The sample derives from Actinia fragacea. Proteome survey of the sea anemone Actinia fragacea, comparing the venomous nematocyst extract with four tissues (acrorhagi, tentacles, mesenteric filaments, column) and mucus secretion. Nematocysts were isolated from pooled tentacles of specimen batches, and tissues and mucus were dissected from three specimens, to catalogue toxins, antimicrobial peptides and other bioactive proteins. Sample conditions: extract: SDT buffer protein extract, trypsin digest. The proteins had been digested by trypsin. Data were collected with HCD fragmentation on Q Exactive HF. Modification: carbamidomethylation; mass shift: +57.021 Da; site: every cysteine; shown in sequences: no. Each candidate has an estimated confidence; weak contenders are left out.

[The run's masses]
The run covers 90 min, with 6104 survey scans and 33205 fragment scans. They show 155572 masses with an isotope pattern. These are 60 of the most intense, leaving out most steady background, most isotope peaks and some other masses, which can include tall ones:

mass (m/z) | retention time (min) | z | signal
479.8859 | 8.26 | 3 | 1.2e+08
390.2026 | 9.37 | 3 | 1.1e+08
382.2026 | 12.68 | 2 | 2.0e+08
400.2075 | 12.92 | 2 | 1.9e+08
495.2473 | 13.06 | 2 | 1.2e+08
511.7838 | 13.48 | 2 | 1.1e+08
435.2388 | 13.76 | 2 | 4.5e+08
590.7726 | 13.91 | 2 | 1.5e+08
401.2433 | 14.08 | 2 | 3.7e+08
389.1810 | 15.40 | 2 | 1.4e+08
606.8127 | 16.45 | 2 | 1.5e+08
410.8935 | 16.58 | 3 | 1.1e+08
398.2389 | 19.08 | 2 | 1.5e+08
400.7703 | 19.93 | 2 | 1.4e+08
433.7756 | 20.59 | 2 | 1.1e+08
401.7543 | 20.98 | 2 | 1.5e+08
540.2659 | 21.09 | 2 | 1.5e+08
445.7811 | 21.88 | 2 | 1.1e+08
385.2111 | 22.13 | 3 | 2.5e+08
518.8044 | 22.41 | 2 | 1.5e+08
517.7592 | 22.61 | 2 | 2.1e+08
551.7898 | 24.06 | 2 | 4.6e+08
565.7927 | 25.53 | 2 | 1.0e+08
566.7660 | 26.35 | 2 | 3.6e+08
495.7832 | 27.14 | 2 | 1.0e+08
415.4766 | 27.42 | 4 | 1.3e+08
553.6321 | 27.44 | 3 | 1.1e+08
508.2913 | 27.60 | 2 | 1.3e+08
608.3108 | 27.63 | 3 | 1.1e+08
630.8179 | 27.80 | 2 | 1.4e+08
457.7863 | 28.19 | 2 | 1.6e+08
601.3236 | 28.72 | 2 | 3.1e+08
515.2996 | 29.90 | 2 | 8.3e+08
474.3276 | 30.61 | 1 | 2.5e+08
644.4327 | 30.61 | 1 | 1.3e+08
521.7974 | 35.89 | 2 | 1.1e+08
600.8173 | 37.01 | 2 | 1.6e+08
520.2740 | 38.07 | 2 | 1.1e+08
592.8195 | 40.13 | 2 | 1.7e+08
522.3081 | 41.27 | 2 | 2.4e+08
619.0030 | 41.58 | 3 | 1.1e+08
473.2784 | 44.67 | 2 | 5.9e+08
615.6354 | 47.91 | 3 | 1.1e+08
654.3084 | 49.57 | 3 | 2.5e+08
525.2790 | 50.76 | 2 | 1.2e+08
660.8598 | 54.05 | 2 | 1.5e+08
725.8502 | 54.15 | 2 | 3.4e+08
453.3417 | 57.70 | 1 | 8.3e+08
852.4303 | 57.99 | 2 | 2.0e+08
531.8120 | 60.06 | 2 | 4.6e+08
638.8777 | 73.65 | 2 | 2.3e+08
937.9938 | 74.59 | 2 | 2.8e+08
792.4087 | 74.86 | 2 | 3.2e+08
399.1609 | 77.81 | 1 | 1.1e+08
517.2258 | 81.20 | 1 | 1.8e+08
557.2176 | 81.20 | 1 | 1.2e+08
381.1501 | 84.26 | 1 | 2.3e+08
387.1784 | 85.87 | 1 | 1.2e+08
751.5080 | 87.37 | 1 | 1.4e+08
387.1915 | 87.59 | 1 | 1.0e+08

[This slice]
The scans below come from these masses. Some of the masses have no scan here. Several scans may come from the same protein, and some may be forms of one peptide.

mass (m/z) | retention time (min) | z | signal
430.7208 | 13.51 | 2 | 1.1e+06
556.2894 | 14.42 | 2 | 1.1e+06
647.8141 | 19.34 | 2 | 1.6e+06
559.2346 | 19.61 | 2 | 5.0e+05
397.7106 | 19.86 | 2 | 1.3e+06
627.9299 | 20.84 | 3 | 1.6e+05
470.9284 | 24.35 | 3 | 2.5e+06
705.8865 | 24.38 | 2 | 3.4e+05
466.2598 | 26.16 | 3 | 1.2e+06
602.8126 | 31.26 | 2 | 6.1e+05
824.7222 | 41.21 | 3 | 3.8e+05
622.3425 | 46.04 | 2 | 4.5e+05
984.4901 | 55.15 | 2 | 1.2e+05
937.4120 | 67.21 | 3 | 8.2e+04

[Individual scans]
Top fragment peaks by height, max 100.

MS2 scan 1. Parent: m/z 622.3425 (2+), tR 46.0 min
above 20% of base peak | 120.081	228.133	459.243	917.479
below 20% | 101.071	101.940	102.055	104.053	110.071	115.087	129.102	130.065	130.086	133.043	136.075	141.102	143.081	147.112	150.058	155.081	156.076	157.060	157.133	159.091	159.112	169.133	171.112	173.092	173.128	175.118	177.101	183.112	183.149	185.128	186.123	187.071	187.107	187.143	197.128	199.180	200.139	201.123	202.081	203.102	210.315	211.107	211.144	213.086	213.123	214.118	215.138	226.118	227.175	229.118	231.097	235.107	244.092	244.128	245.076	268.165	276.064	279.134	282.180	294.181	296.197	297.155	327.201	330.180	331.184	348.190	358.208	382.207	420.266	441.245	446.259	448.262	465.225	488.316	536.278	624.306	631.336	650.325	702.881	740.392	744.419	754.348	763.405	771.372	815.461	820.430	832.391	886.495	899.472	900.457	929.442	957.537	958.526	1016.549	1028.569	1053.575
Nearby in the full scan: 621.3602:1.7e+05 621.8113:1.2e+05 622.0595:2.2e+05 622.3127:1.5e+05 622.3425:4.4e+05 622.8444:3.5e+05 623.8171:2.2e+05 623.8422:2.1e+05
Fragment assignments: 147.112 = y(1) +K, 294.181 = y(2) +F, 536.278 = y(4) +NQ, 650.325 = y(5) +N, 763.405 = y(6) +L, 382.207 = y(6)^2+, 820.430 = y(7) +G, 917.479 = y(8) +P, 459.243 = y(8)^2+, 1016.549 = y(9) +V, 228.133 = b(2) +IN, 327.201 = b(3) +V, 129.102 = y(1)-H2O, 130.086 = y(1)-NH3, 900.457 = y(8)-NH3, 211.107 = b(2)-NH3, 200.139 = a(2), 155.081 = int(PG), 169.133 = int(VP-CO), 171.112 = int(GL), 186.123 = int(NV-CO), 197.128 = int(VP), 214.118 = int(NV), 268.165 = int(PGL), 624.306 = int(PGLNNQ), 101.071 = immonium Q, 120.081 = immonium F
Best candidate: INVPGLNNQFK
Estimated confidence: 99%
Protein: Sushi, von Willebrand factor type A, EGF and pentraxin domain-containing protein 1-like (LOC116291852, A0A6P8HQJ9, Actinia tenebrosa)

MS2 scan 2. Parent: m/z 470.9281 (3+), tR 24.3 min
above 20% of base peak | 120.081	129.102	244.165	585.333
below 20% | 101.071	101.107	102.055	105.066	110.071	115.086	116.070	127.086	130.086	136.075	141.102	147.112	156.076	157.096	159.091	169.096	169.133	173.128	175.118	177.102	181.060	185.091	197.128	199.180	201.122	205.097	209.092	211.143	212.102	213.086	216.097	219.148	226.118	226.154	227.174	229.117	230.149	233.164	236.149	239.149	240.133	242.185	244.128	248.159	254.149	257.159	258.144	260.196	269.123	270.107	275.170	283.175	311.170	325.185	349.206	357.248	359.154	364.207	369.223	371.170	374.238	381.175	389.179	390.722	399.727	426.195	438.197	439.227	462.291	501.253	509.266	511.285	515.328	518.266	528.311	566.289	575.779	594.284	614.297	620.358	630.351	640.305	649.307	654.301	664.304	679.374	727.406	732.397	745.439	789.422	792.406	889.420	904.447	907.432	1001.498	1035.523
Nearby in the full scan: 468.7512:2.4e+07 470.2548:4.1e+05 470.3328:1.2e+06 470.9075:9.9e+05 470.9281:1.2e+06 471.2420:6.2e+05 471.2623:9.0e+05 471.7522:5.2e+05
Fragment assignments: 147.112 = y(1) +K, 275.170 = y(2) +Q, 374.238 = y(3) +V, 236.149 = y(4)^2+ +P, 528.311 = y(5) +G, 585.333 = y(6) +G, 732.397 = y(7) +F, 789.422 = y(8) +G, 904.447 = y(9) +D, 1001.498 = y(10) +P, 501.253 = y(10)^2+, 242.185 = b(2) +IK, 679.374 = b(7), 129.102 = y(1)-H2O, 130.086 = y(1)-NH3, 257.159 = y(2)-H2O, 258.144 = y(2)-NH3, 511.285 = y(5)-NH3, 197.128 = b(4)-NH3^2+, 212.102 = int(GGP), 254.149 = int(GPV), 270.107 = int(PDG), 311.170 = int(GGPV), 325.185 = int(PVQ), 381.175 = int(PAPD), 438.197 = int(PAPDG), 101.071 = immonium Q, 101.107 = immonium K, 120.081 = immonium F
Best candidate: IKPAPDGFGGPVQK
Estimated confidence: 99%
Protein: Sushi, von Willebrand factor type A, EGF and pentraxin domain-containing protein 1-like (LOC116291852, A0A6P8HQJ9, Actinia tenebrosa)

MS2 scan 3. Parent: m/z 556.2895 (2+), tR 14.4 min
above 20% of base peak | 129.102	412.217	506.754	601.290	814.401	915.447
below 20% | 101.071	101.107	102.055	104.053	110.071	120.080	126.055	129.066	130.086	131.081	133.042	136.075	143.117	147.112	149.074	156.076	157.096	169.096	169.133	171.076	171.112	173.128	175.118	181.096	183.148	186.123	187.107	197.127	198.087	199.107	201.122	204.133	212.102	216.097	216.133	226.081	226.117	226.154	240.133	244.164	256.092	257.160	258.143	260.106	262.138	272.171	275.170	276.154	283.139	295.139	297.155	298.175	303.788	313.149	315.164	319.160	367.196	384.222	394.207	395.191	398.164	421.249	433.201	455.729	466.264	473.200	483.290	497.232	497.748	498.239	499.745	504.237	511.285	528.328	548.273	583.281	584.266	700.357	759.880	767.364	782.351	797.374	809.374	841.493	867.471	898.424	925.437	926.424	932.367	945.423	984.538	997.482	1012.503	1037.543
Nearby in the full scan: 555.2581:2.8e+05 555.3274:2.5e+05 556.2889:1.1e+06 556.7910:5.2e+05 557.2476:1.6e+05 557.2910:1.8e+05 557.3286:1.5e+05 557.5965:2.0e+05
Fragment assignments: 147.112 = y(1) +K, 204.133 = y(2) +G, 319.160 = y(3) +D, 433.201 = y(4) +N, 504.237 = y(5) +A, 601.290 = y(6) +P, 700.357 = y(7) +V, 814.401 = y(8) +N, 915.447 = y(9) +T, 1012.503 = y(10) +P, 506.754 = y(10)^2+, 197.127 = b(2) +VP, 298.175 = b(3) +T, 412.217 = b(4) +N, 511.285 = b(5) +V, 129.102 = y(1)-H2O, 130.086 = y(1)-NH3, 186.123 = y(2)-H2O, 187.107 = y(2)-NH3, 583.281 = y(6)-H2O, 584.266 = y(6)-NH3, 797.374 = y(8)-NH3, 898.424 = y(9)-NH3, 497.748 = y(10)-H2O^2+, 498.239 = y(10)-NH3^2+, 394.207 = b(4)-H2O, 395.191 = b(4)-NH3, 169.133 = a(2), 384.222 = a(4), 483.290 = a(5), 169.096 = int(PA), 171.112 = int(PT-CO), 181.096 = int(PT-H2O), 198.087 = int(TN-H2O), 199.107 = int(PT), 216.097 = int(TN), 283.139 = int(PAN), 295.139 = int(PTN-H2O), 297.155 = int(TNV-H2O), 313.149 = int(PTN), 315.164 = int(TNV), 398.164 = int(PAND), 101.107 = immonium K
Best candidate: VPTNVPANDGK
Estimated confidence: 99%
Protein: Sushi, von Willebrand factor type A, EGF and pentraxin domain-containing protein 1-like (LOC116291852, A0A6P8HQJ9, Actinia tenebrosa)

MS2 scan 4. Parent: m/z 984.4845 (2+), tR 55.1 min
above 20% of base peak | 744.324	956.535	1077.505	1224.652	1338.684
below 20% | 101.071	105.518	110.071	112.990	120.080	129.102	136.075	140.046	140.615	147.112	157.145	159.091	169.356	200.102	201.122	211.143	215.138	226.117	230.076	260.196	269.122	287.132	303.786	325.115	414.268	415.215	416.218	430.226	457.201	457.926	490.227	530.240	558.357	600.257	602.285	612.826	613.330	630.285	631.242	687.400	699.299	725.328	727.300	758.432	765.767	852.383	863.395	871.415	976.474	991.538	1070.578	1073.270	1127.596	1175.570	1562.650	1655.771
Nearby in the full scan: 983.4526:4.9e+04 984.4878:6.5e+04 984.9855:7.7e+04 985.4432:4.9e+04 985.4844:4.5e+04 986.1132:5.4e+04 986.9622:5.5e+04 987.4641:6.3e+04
Fragment assignments: 147.112 = y(1) +K, 260.196 = y(2) +L, 558.357 = y(5) +ANL, 687.400 = y(6) +E, 758.432 = y(7) +A, 956.535 = y(9) +PT, 1070.578 = y(10) +N, 1127.596 = y(11) +G, 1224.652 = y(12) +P, 612.826 = y(12)^2+, 1338.684 = y(13) +N, 215.138 = b(2) +IT, 630.285 = b(6), 744.324 = b(7) +N, 129.102 = y(1)-H2O, 727.300 = b(7)-NH3, 602.285 = a(6), 230.076 = int(DGG), 269.122 = int(NPG), 159.091 = immonium W, 613.330 = y(12)^2+ isotope
Best candidate: ITDGGWNPGNPTAEANLLK
Estimated confidence: 90%
Protein: Sushi, von Willebrand factor type A, EGF and pentraxin domain-containing protein 1-like (LOC116291852, A0A6P8HQJ9, Actinia tenebrosa)

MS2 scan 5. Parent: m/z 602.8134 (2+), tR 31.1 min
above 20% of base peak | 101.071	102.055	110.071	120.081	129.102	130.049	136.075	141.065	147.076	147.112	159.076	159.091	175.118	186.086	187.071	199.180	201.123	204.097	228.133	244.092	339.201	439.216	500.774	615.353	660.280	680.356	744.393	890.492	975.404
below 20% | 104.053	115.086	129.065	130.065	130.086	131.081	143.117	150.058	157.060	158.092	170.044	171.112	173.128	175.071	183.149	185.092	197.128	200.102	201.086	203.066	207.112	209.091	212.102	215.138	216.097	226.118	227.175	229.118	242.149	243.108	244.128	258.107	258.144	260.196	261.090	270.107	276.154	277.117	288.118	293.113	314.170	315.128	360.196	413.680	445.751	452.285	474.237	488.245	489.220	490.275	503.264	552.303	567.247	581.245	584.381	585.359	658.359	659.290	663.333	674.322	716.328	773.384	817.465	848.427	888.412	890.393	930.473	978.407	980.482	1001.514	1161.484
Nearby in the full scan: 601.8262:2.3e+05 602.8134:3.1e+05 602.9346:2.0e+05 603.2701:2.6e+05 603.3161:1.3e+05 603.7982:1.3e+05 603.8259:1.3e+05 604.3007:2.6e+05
Fragment assignments: 147.112 = y(1) +K, 276.154 = y(2) +E, 439.216 = y(3) +Y, 552.303 = y(4) +I, 680.356 = y(5) +Q, 890.492 = y(7) +PI, 445.751 = y(7)^2+, 187.071 = b(2) +AD, 315.128 = b(3) +Q, 129.102 = y(1)-H2O, 130.086 = y(1)-NH3, 258.144 = y(2)-H2O, 663.333 = y(5)-NH3, 500.774 = y(8)-H2O^2+, 159.076 = a(2), 339.201 = int(QPI), 452.285 = int(PIQI), 744.393 = int(PIQIYE), 101.071 = immonium Q, 102.055 = immonium E, 136.075 = immonium Y
Best candidate: ADQPIQIYEK
Estimated confidence: 99%
Protein: cAMP-dependent protein kinase (LOC116293512, A0A6P8HVZ2, Actinia tenebrosa)

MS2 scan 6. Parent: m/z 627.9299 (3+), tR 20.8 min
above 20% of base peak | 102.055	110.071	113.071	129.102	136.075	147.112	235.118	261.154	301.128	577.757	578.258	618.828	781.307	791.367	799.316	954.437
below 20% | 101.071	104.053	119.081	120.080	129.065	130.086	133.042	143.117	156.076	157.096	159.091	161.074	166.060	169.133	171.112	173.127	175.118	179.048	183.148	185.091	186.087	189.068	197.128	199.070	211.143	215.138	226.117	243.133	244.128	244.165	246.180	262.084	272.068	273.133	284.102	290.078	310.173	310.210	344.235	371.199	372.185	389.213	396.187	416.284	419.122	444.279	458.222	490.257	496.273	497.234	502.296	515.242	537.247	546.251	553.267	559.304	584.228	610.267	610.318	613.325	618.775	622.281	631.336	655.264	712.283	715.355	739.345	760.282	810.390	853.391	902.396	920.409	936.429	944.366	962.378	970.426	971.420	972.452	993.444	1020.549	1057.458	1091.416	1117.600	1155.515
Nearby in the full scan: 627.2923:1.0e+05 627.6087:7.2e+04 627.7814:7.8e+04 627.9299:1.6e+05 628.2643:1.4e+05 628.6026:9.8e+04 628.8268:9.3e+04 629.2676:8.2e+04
Fragment assignments: 147.112 = y(1) +K, 261.154 = y(2) +N, 389.213 = y(3) +Q, 502.296 = y(4) +I, 631.336 = y(5) +E, 791.367 = y(6) +C, 396.187 = y(6)^2+, 920.409 = y(7) +E, 584.228 = b(5), 655.264 = b(6) +A, 712.283 = b(7) +G, 799.316 = b(8) +S, 962.378 = b(9) +Y, 1091.416 = b(10) +E, 129.102 = y(1)-H2O, 130.086 = y(1)-NH3, 244.128 = y(2)-NH3, 371.199 = y(3)-H2O, 372.185 = y(3)-NH3, 613.325 = y(5)-H2O, 902.396 = y(7)-H2O, 185.091 = b(2)-H2O, 781.307 = b(8)-H2O, 944.366 = b(9)-H2O, 419.122 = int(ECE), 101.071 = immonium Q, 102.055 = immonium E, 110.071 = immonium H, 133.042 = immonium C(cam), 136.075 = immonium Y
Best candidate: TTEHDAGSYECEIQNK
Estimated confidence: 90%
Protein: Sushi, von Willebrand factor type A, EGF and pentraxin domain-containing protein 1-like (LOC116291852, A0A6P8HQJ9, Actinia tenebrosa)

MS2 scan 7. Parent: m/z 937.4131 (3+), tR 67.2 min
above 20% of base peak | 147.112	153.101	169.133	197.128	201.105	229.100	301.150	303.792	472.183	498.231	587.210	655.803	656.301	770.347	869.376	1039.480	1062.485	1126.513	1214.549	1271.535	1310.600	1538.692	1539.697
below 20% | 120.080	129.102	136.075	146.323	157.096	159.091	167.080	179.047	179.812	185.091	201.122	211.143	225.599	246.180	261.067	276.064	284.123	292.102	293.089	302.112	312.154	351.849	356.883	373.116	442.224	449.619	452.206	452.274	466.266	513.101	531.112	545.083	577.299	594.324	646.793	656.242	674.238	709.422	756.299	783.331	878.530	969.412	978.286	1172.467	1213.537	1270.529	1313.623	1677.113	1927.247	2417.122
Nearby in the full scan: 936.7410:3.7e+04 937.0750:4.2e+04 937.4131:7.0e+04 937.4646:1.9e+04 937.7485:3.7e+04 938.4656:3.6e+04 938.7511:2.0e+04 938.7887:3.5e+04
Fragment assignments: 147.112 = y(1) +K, 246.180 = y(2) +V, 466.266 = y(4) +GY, 594.324 = y(5) +Q, 869.376 = y(7) +CD, 1039.480 = y(9) +GI, 1126.513 = y(10) +S, 1213.537 = y(11) +S, 1310.600 = y(12) +P, 655.803 = y(12)^2+, 1538.692 = y(14) +PM, 302.112 = b(2) +WD, 498.231 = b(4) +PV, 969.412 = b(8), 1270.529 = b(11) +DSV, 129.102 = y(1)-H2O, 577.299 = y(5)-NH3, 646.793 = y(12)-H2O^2+, 312.154 = int(DPV), 373.116 = int(PDC), 442.224 = int(PSSGI), 472.183 = int(VPDC), 587.210 = int(PDCVD), 674.238 = int(PDCVDS), 136.075 = immonium Y, 159.091 = immonium W, 656.301 = y(12)^2+ isotope, 1214.549 = y(11) isotope, 1271.535 = b(11) isotope, 1539.697 = y(14) isotope
Best candidate: WDPVPDCVDSVPMPSSGICDQGYVK picked at isotope +2
Estimated confidence: 99%
Protein: Sushi, von Willebrand factor type A, EGF and pentraxin domain-containing protein 1-like (LOC116291852, A0A6P8HQJ9, Actinia tenebrosa)

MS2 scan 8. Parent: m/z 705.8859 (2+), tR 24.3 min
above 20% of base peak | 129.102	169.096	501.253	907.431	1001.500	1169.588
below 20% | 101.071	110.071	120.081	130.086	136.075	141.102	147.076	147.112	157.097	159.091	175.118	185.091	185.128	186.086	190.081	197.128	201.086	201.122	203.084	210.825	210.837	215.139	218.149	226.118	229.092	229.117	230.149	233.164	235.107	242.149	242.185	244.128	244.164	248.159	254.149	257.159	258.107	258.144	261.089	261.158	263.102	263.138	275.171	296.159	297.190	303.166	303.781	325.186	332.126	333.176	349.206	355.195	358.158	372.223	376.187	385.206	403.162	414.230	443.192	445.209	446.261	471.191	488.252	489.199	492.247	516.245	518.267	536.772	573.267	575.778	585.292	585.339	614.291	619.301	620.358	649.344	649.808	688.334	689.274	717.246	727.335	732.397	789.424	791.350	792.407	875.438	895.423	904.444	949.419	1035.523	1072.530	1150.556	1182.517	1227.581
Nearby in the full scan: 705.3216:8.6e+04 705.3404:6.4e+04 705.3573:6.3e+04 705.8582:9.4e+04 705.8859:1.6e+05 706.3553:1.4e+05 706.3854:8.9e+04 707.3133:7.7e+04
The same neutral mass as scan 2, in a different charge state and at about the same time. Recurring here: scan 2's y(1), y(2), y(6), y(7), y(8), y(9), y(10) and y(10)^2+.
Fragment assignments: 147.112 = y(1) +K, 275.171 = y(2) +Q, 585.339 = y(6), 732.397 = y(7) +F, 789.424 = y(8) +G, 904.444 = y(9) +D, 1001.500 = y(10) +P, 501.253 = y(10)^2+, 1072.530 = y(11) +A, 536.772 = y(11)^2+, 1169.588 = y(12) +P, 585.292 = y(12)^2+, 649.344 = y(13)^2+ +K, 242.185 = b(2) +IK, 129.102 = y(1)-H2O, 130.086 = y(1)-NH3, 257.159 = y(2)-H2O, 258.144 = y(2)-NH3, 492.247 = y(10)-H2O^2+, 254.149 = int(GPV), 297.190 = int(KPA), 325.186 = int(PVQ), 101.071 = immonium Q, 120.081 = immonium F
Best candidate: IKPAPDGFGGPVQK
Estimated confidence: 99%
Protein: Sushi, von Willebrand factor type A, EGF and pentraxin domain-containing protein 1-like (LOC116291852, A0A6P8HQJ9, Actinia tenebrosa)

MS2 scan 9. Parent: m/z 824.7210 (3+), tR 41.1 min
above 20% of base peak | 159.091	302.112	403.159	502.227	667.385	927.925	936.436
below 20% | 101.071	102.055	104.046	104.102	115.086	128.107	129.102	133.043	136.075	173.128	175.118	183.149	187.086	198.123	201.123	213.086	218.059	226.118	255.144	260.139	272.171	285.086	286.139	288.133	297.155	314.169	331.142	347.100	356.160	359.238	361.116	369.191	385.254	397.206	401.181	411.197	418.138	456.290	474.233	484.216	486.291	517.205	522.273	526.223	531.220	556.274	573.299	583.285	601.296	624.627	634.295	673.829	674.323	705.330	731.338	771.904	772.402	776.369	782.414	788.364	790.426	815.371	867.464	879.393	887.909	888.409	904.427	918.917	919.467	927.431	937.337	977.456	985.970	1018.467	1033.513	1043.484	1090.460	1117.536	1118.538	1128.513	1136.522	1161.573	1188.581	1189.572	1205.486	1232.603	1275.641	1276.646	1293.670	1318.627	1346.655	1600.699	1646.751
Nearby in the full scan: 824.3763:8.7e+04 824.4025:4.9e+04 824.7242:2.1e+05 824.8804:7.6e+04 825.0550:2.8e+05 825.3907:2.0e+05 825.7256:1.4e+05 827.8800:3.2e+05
Fragment assignments: 175.118 = y(1) +R, 272.171 = y(2) +P, 385.254 = y(3) +L, 456.290 = y(4) +A, 667.385 = y(6) +PN, 782.414 = y(7) +D, 919.467 = y(8) +H, 1033.513 = y(9) +N, 1161.573 = y(10) +Q, 1232.603 = y(11) +A, 1346.655 = y(12) +N, 673.829 = y(12)^2+, 731.338 = y(13)^2+ +D, 788.364 = y(14)^2+ +N, 1646.751 = y(15) +A, 887.909 = y(16)^2+ +Q, 936.436 = y(17)^2+ +P, 985.970 = y(18)^2+ +V, 1043.484 = y(19)^2+ +D, 1136.522 = y(20)^2+ +W, 201.123 = b(2) +VT, 502.227 = b(4) +WD, 601.296 = b(5) +V, 255.144 = y(2)-NH3, 815.371 = y(15)-NH3^2+, 879.393 = y(16)-NH3^2+, 927.431 = y(17)-H2O^2+, 927.925 = y(17)-NH3^2+, 977.456 = y(18)-NH3^2+, 369.191 = b(3)-H2O, 484.216 = b(4)-H2O, 583.285 = b(5)-H2O, 173.128 = a(2), 474.233 = a(4), 573.299 = a(5), 198.123 = int(PQ-CO), 213.086 = int(DP), 226.118 = int(PQ), 260.139 = int(TW-CO), 288.133 = int(TW), 297.155 = int(PQA), 302.112 = int(WD), 401.181 = int(WDV), 403.159 = int(TWD), 411.197 = int(PQAN), 526.223 = int(PQAND), 101.071 = immonium Q, 159.091 = immonium W, 888.409 = y(16)^2+ isotope
Best candidate: VTWDVPQANDNAQNHDPNALPR
Estimated confidence: 99%
Protein: Sushi, von Willebrand factor type A, EGF and pentraxin domain-containing protein 1-like (LOC116291852, A0A6P8HQJ9, Actinia tenebrosa)
Likely also present: IGCEAVNQAACDLAR, charge 2, m/z 824.38; its peaks: 331.142 = b(3), 359.238 = y(3), 531.220 = b(5), 634.295 = y(5), 705.330 = y(6), 776.369 = y(7), 904.427 = y(8), 1018.467 = y(9), 1117.536 = y(10), 1188.581 = y(11)

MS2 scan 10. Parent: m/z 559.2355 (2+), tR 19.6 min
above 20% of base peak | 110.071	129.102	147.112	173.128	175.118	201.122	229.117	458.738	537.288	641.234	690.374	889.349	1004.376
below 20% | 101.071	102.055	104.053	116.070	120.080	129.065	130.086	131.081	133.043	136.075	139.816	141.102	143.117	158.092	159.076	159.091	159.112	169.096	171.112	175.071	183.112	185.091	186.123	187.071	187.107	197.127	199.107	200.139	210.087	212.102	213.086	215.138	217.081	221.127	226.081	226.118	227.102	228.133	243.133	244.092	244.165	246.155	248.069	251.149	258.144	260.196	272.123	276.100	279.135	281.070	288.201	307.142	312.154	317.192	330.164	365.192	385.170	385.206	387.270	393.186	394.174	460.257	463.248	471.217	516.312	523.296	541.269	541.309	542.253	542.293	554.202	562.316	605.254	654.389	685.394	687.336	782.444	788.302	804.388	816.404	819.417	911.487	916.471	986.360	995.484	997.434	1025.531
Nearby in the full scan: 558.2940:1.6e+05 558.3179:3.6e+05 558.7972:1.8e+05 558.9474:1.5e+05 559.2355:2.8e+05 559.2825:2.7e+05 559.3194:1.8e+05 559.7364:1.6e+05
Fragment assignments: 147.112 = y(1) +K, 307.142 = y(2) +C, 394.174 = y(3) +S, 554.202 = y(4) +C, 641.234 = y(5) +S, 788.302 = y(6) +F, 889.349 = y(7) +T, 1004.376 = y(8) +D, 229.117 = b(2) +ID, 330.164 = b(3) +T, 129.102 = y(1)-H2O, 130.086 = y(1)-NH3, 986.360 = y(8)-H2O, 312.154 = b(3)-H2O, 201.122 = a(2), 120.080 = immonium F, 133.043 = immonium C(cam)
Best candidate: IDTFSCSCK
Estimated confidence: 99%
Protein: Sushi, von Willebrand factor type A, EGF and pentraxin domain-containing protein 1-like (LOC116291852, A0A6P8HQJ9, Actinia tenebrosa)

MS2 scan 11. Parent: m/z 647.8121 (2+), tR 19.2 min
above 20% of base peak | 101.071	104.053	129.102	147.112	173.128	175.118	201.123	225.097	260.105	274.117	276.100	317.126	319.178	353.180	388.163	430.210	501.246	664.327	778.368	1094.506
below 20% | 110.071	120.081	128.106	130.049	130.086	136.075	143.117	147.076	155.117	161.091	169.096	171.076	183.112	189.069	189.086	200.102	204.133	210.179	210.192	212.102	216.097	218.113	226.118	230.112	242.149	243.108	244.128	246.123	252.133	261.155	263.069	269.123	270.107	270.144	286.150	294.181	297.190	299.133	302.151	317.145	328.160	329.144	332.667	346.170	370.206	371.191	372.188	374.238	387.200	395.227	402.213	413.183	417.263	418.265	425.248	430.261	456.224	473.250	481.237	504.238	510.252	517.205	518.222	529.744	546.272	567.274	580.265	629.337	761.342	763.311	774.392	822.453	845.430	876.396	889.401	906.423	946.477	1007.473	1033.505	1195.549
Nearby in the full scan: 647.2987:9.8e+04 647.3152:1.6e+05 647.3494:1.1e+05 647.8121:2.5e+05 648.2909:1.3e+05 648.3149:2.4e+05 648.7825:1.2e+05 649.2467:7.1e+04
Fragment assignments: 147.112 = y(1) +K, 294.181 = y(2) +F, 395.227 = y(3) +T, 510.252 = y(4) +D, 567.274 = y(5) +G, 664.327 = y(6) +P, 332.667 = y(6)^2+, 778.368 = y(7) +N, 906.423 = y(8) +Q, 1007.473 = y(9) +T, 504.238 = y(9)^2+, 1094.506 = y(10) +S, 1195.549 = y(11) +T, 201.123 = b(2) +VT, 129.102 = y(1)-H2O, 130.086 = y(1)-NH3, 761.342 = y(7)-NH3, 889.401 = y(8)-NH3, 183.112 = b(2)-H2O, 270.144 = b(3)-H2O, 371.191 = b(4)-H2O, 173.128 = a(2), 269.123 = int(NPG), 270.107 = int(PGD), 299.133 = int(STQ-H2O), 317.145 = int(STQ), 518.222 = int(PGDTF), 101.071 = immonium Q, 120.081 = immonium F
Best candidate: VTSTQNPGDTFK
Estimated confidence: 90%
Protein: Sushi, von Willebrand factor type A, EGF and pentraxin domain-containing protein 1-like (LOC116291852, A0A6P8HQJ9, Actinia tenebrosa)

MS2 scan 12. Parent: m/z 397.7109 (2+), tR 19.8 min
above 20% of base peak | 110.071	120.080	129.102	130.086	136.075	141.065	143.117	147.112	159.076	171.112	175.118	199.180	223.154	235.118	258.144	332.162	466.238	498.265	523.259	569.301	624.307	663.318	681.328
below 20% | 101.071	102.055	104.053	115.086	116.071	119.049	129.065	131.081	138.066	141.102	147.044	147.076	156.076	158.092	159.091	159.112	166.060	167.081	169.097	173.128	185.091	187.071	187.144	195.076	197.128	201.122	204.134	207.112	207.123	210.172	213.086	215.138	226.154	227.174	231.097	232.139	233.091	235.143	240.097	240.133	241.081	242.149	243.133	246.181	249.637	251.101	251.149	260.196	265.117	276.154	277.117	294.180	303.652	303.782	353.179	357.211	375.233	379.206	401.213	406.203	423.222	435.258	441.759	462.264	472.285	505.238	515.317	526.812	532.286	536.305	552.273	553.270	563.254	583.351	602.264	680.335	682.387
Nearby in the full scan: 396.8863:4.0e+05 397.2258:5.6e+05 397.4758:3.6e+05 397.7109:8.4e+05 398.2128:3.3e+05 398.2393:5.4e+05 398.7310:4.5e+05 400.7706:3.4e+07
Fragment assignments: 175.118 = y(1) +R, 232.139 = y(2) +G, 379.206 = y(3) +F, 466.238 = y(4) +S, 523.259 = y(5) +G, 624.307 = y(6) +T, 681.328 = y(7) +G, 171.112 = b(2) +LG, 158.092 = y(1)-NH3, 303.652 = y(6)-H2O^2+, 663.318 = y(7)-H2O, 332.162 = y(7)-H2O^2+, 143.117 = a(2), 120.080 = immonium F
Best candidate: LGTGSFGR
Estimated confidence: 99%
Protein: cAMP-dependent protein kinase (LOC116293512, A0A6P8HVZ2, Actinia tenebrosa)

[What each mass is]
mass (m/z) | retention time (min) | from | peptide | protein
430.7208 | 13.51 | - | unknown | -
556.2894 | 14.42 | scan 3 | VPTNVPANDGK | Sushi, von Willebrand factor type A, EGF and pentraxin domain-containing protein 1-like (A0A6P8HQJ9)
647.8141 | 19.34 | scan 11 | VTSTQNPGDTFK | Sushi, von Willebrand factor type A, EGF and pentraxin domain-containing protein 1-like (A0A6P8HQJ9)
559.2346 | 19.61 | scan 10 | IDTFSCSCK | Sushi, von Willebrand factor type A, EGF and pentraxin domain-containing protein 1-like (A0A6P8HQJ9)
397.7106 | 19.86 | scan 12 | LGTGSFGR | cAMP-dependent protein kinase (A0A6P8HVZ2)
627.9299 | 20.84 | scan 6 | TTEHDAGSYECEIQNK | Sushi, von Willebrand factor type A, EGF and pentraxin domain-containing protein 1-like (A0A6P8HQJ9)
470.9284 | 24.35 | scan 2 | IKPAPDGFGGPVQK | Sushi, von Willebrand factor type A, EGF and pentraxin domain-containing protein 1-like (A0A6P8HQJ9)
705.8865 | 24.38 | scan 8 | IKPAPDGFGGPVQK | Sushi, von Willebrand factor type A, EGF and pentraxin domain-containing protein 1-like (A0A6P8HQJ9)
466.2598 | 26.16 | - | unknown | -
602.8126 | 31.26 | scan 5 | ADQPIQIYEK | cAMP-dependent protein kinase (A0A6P8HVZ2)
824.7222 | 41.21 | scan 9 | VTWDVPQANDNAQNHDPNALPR | Sushi, von Willebrand factor type A, EGF and pentraxin domain-containing protein 1-like (A0A6P8HQJ9)
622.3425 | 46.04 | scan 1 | INVPGLNNQFK | Sushi, von Willebrand factor type A, EGF and pentraxin domain-containing protein 1-like (A0A6P8HQJ9)
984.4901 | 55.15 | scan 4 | ITDGGWNPGNPTAEANLLK | Sushi, von Willebrand factor type A, EGF and pentraxin domain-containing protein 1-like (A0A6P8HQJ9)
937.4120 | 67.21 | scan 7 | WDPVPDCVDSVPMPSSGICDQGYVK picked at isotope +2 | Sushi, von Willebrand factor type A, EGF and pentraxin domain-containing protein 1-like (A0A6P8HQJ9)

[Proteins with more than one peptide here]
- Scans 1, 2, 3, 4, 6, 7, 8, 9, 10 and 11: 9 peptides of Sushi, von Willebrand factor type A, EGF and pentraxin domain-containing protein 1-like (LOC116291852, A0A6P8HQJ9, Actinia tenebrosa). These scans cover residues 773-784, 863-887, 1042-1055, 1075-1090, 1283-1301, 1657-1678, 1994-2004, 2327-2335 and 2503-2513 of its 3515 residues.
- Scans 5 and 12: 2 peptides of cAMP-dependent protein kinase (LOC116293512, A0A6P8HVZ2, Actinia tenebrosa). These scans cover residues 49-56 and 240-249 of its 350 residues.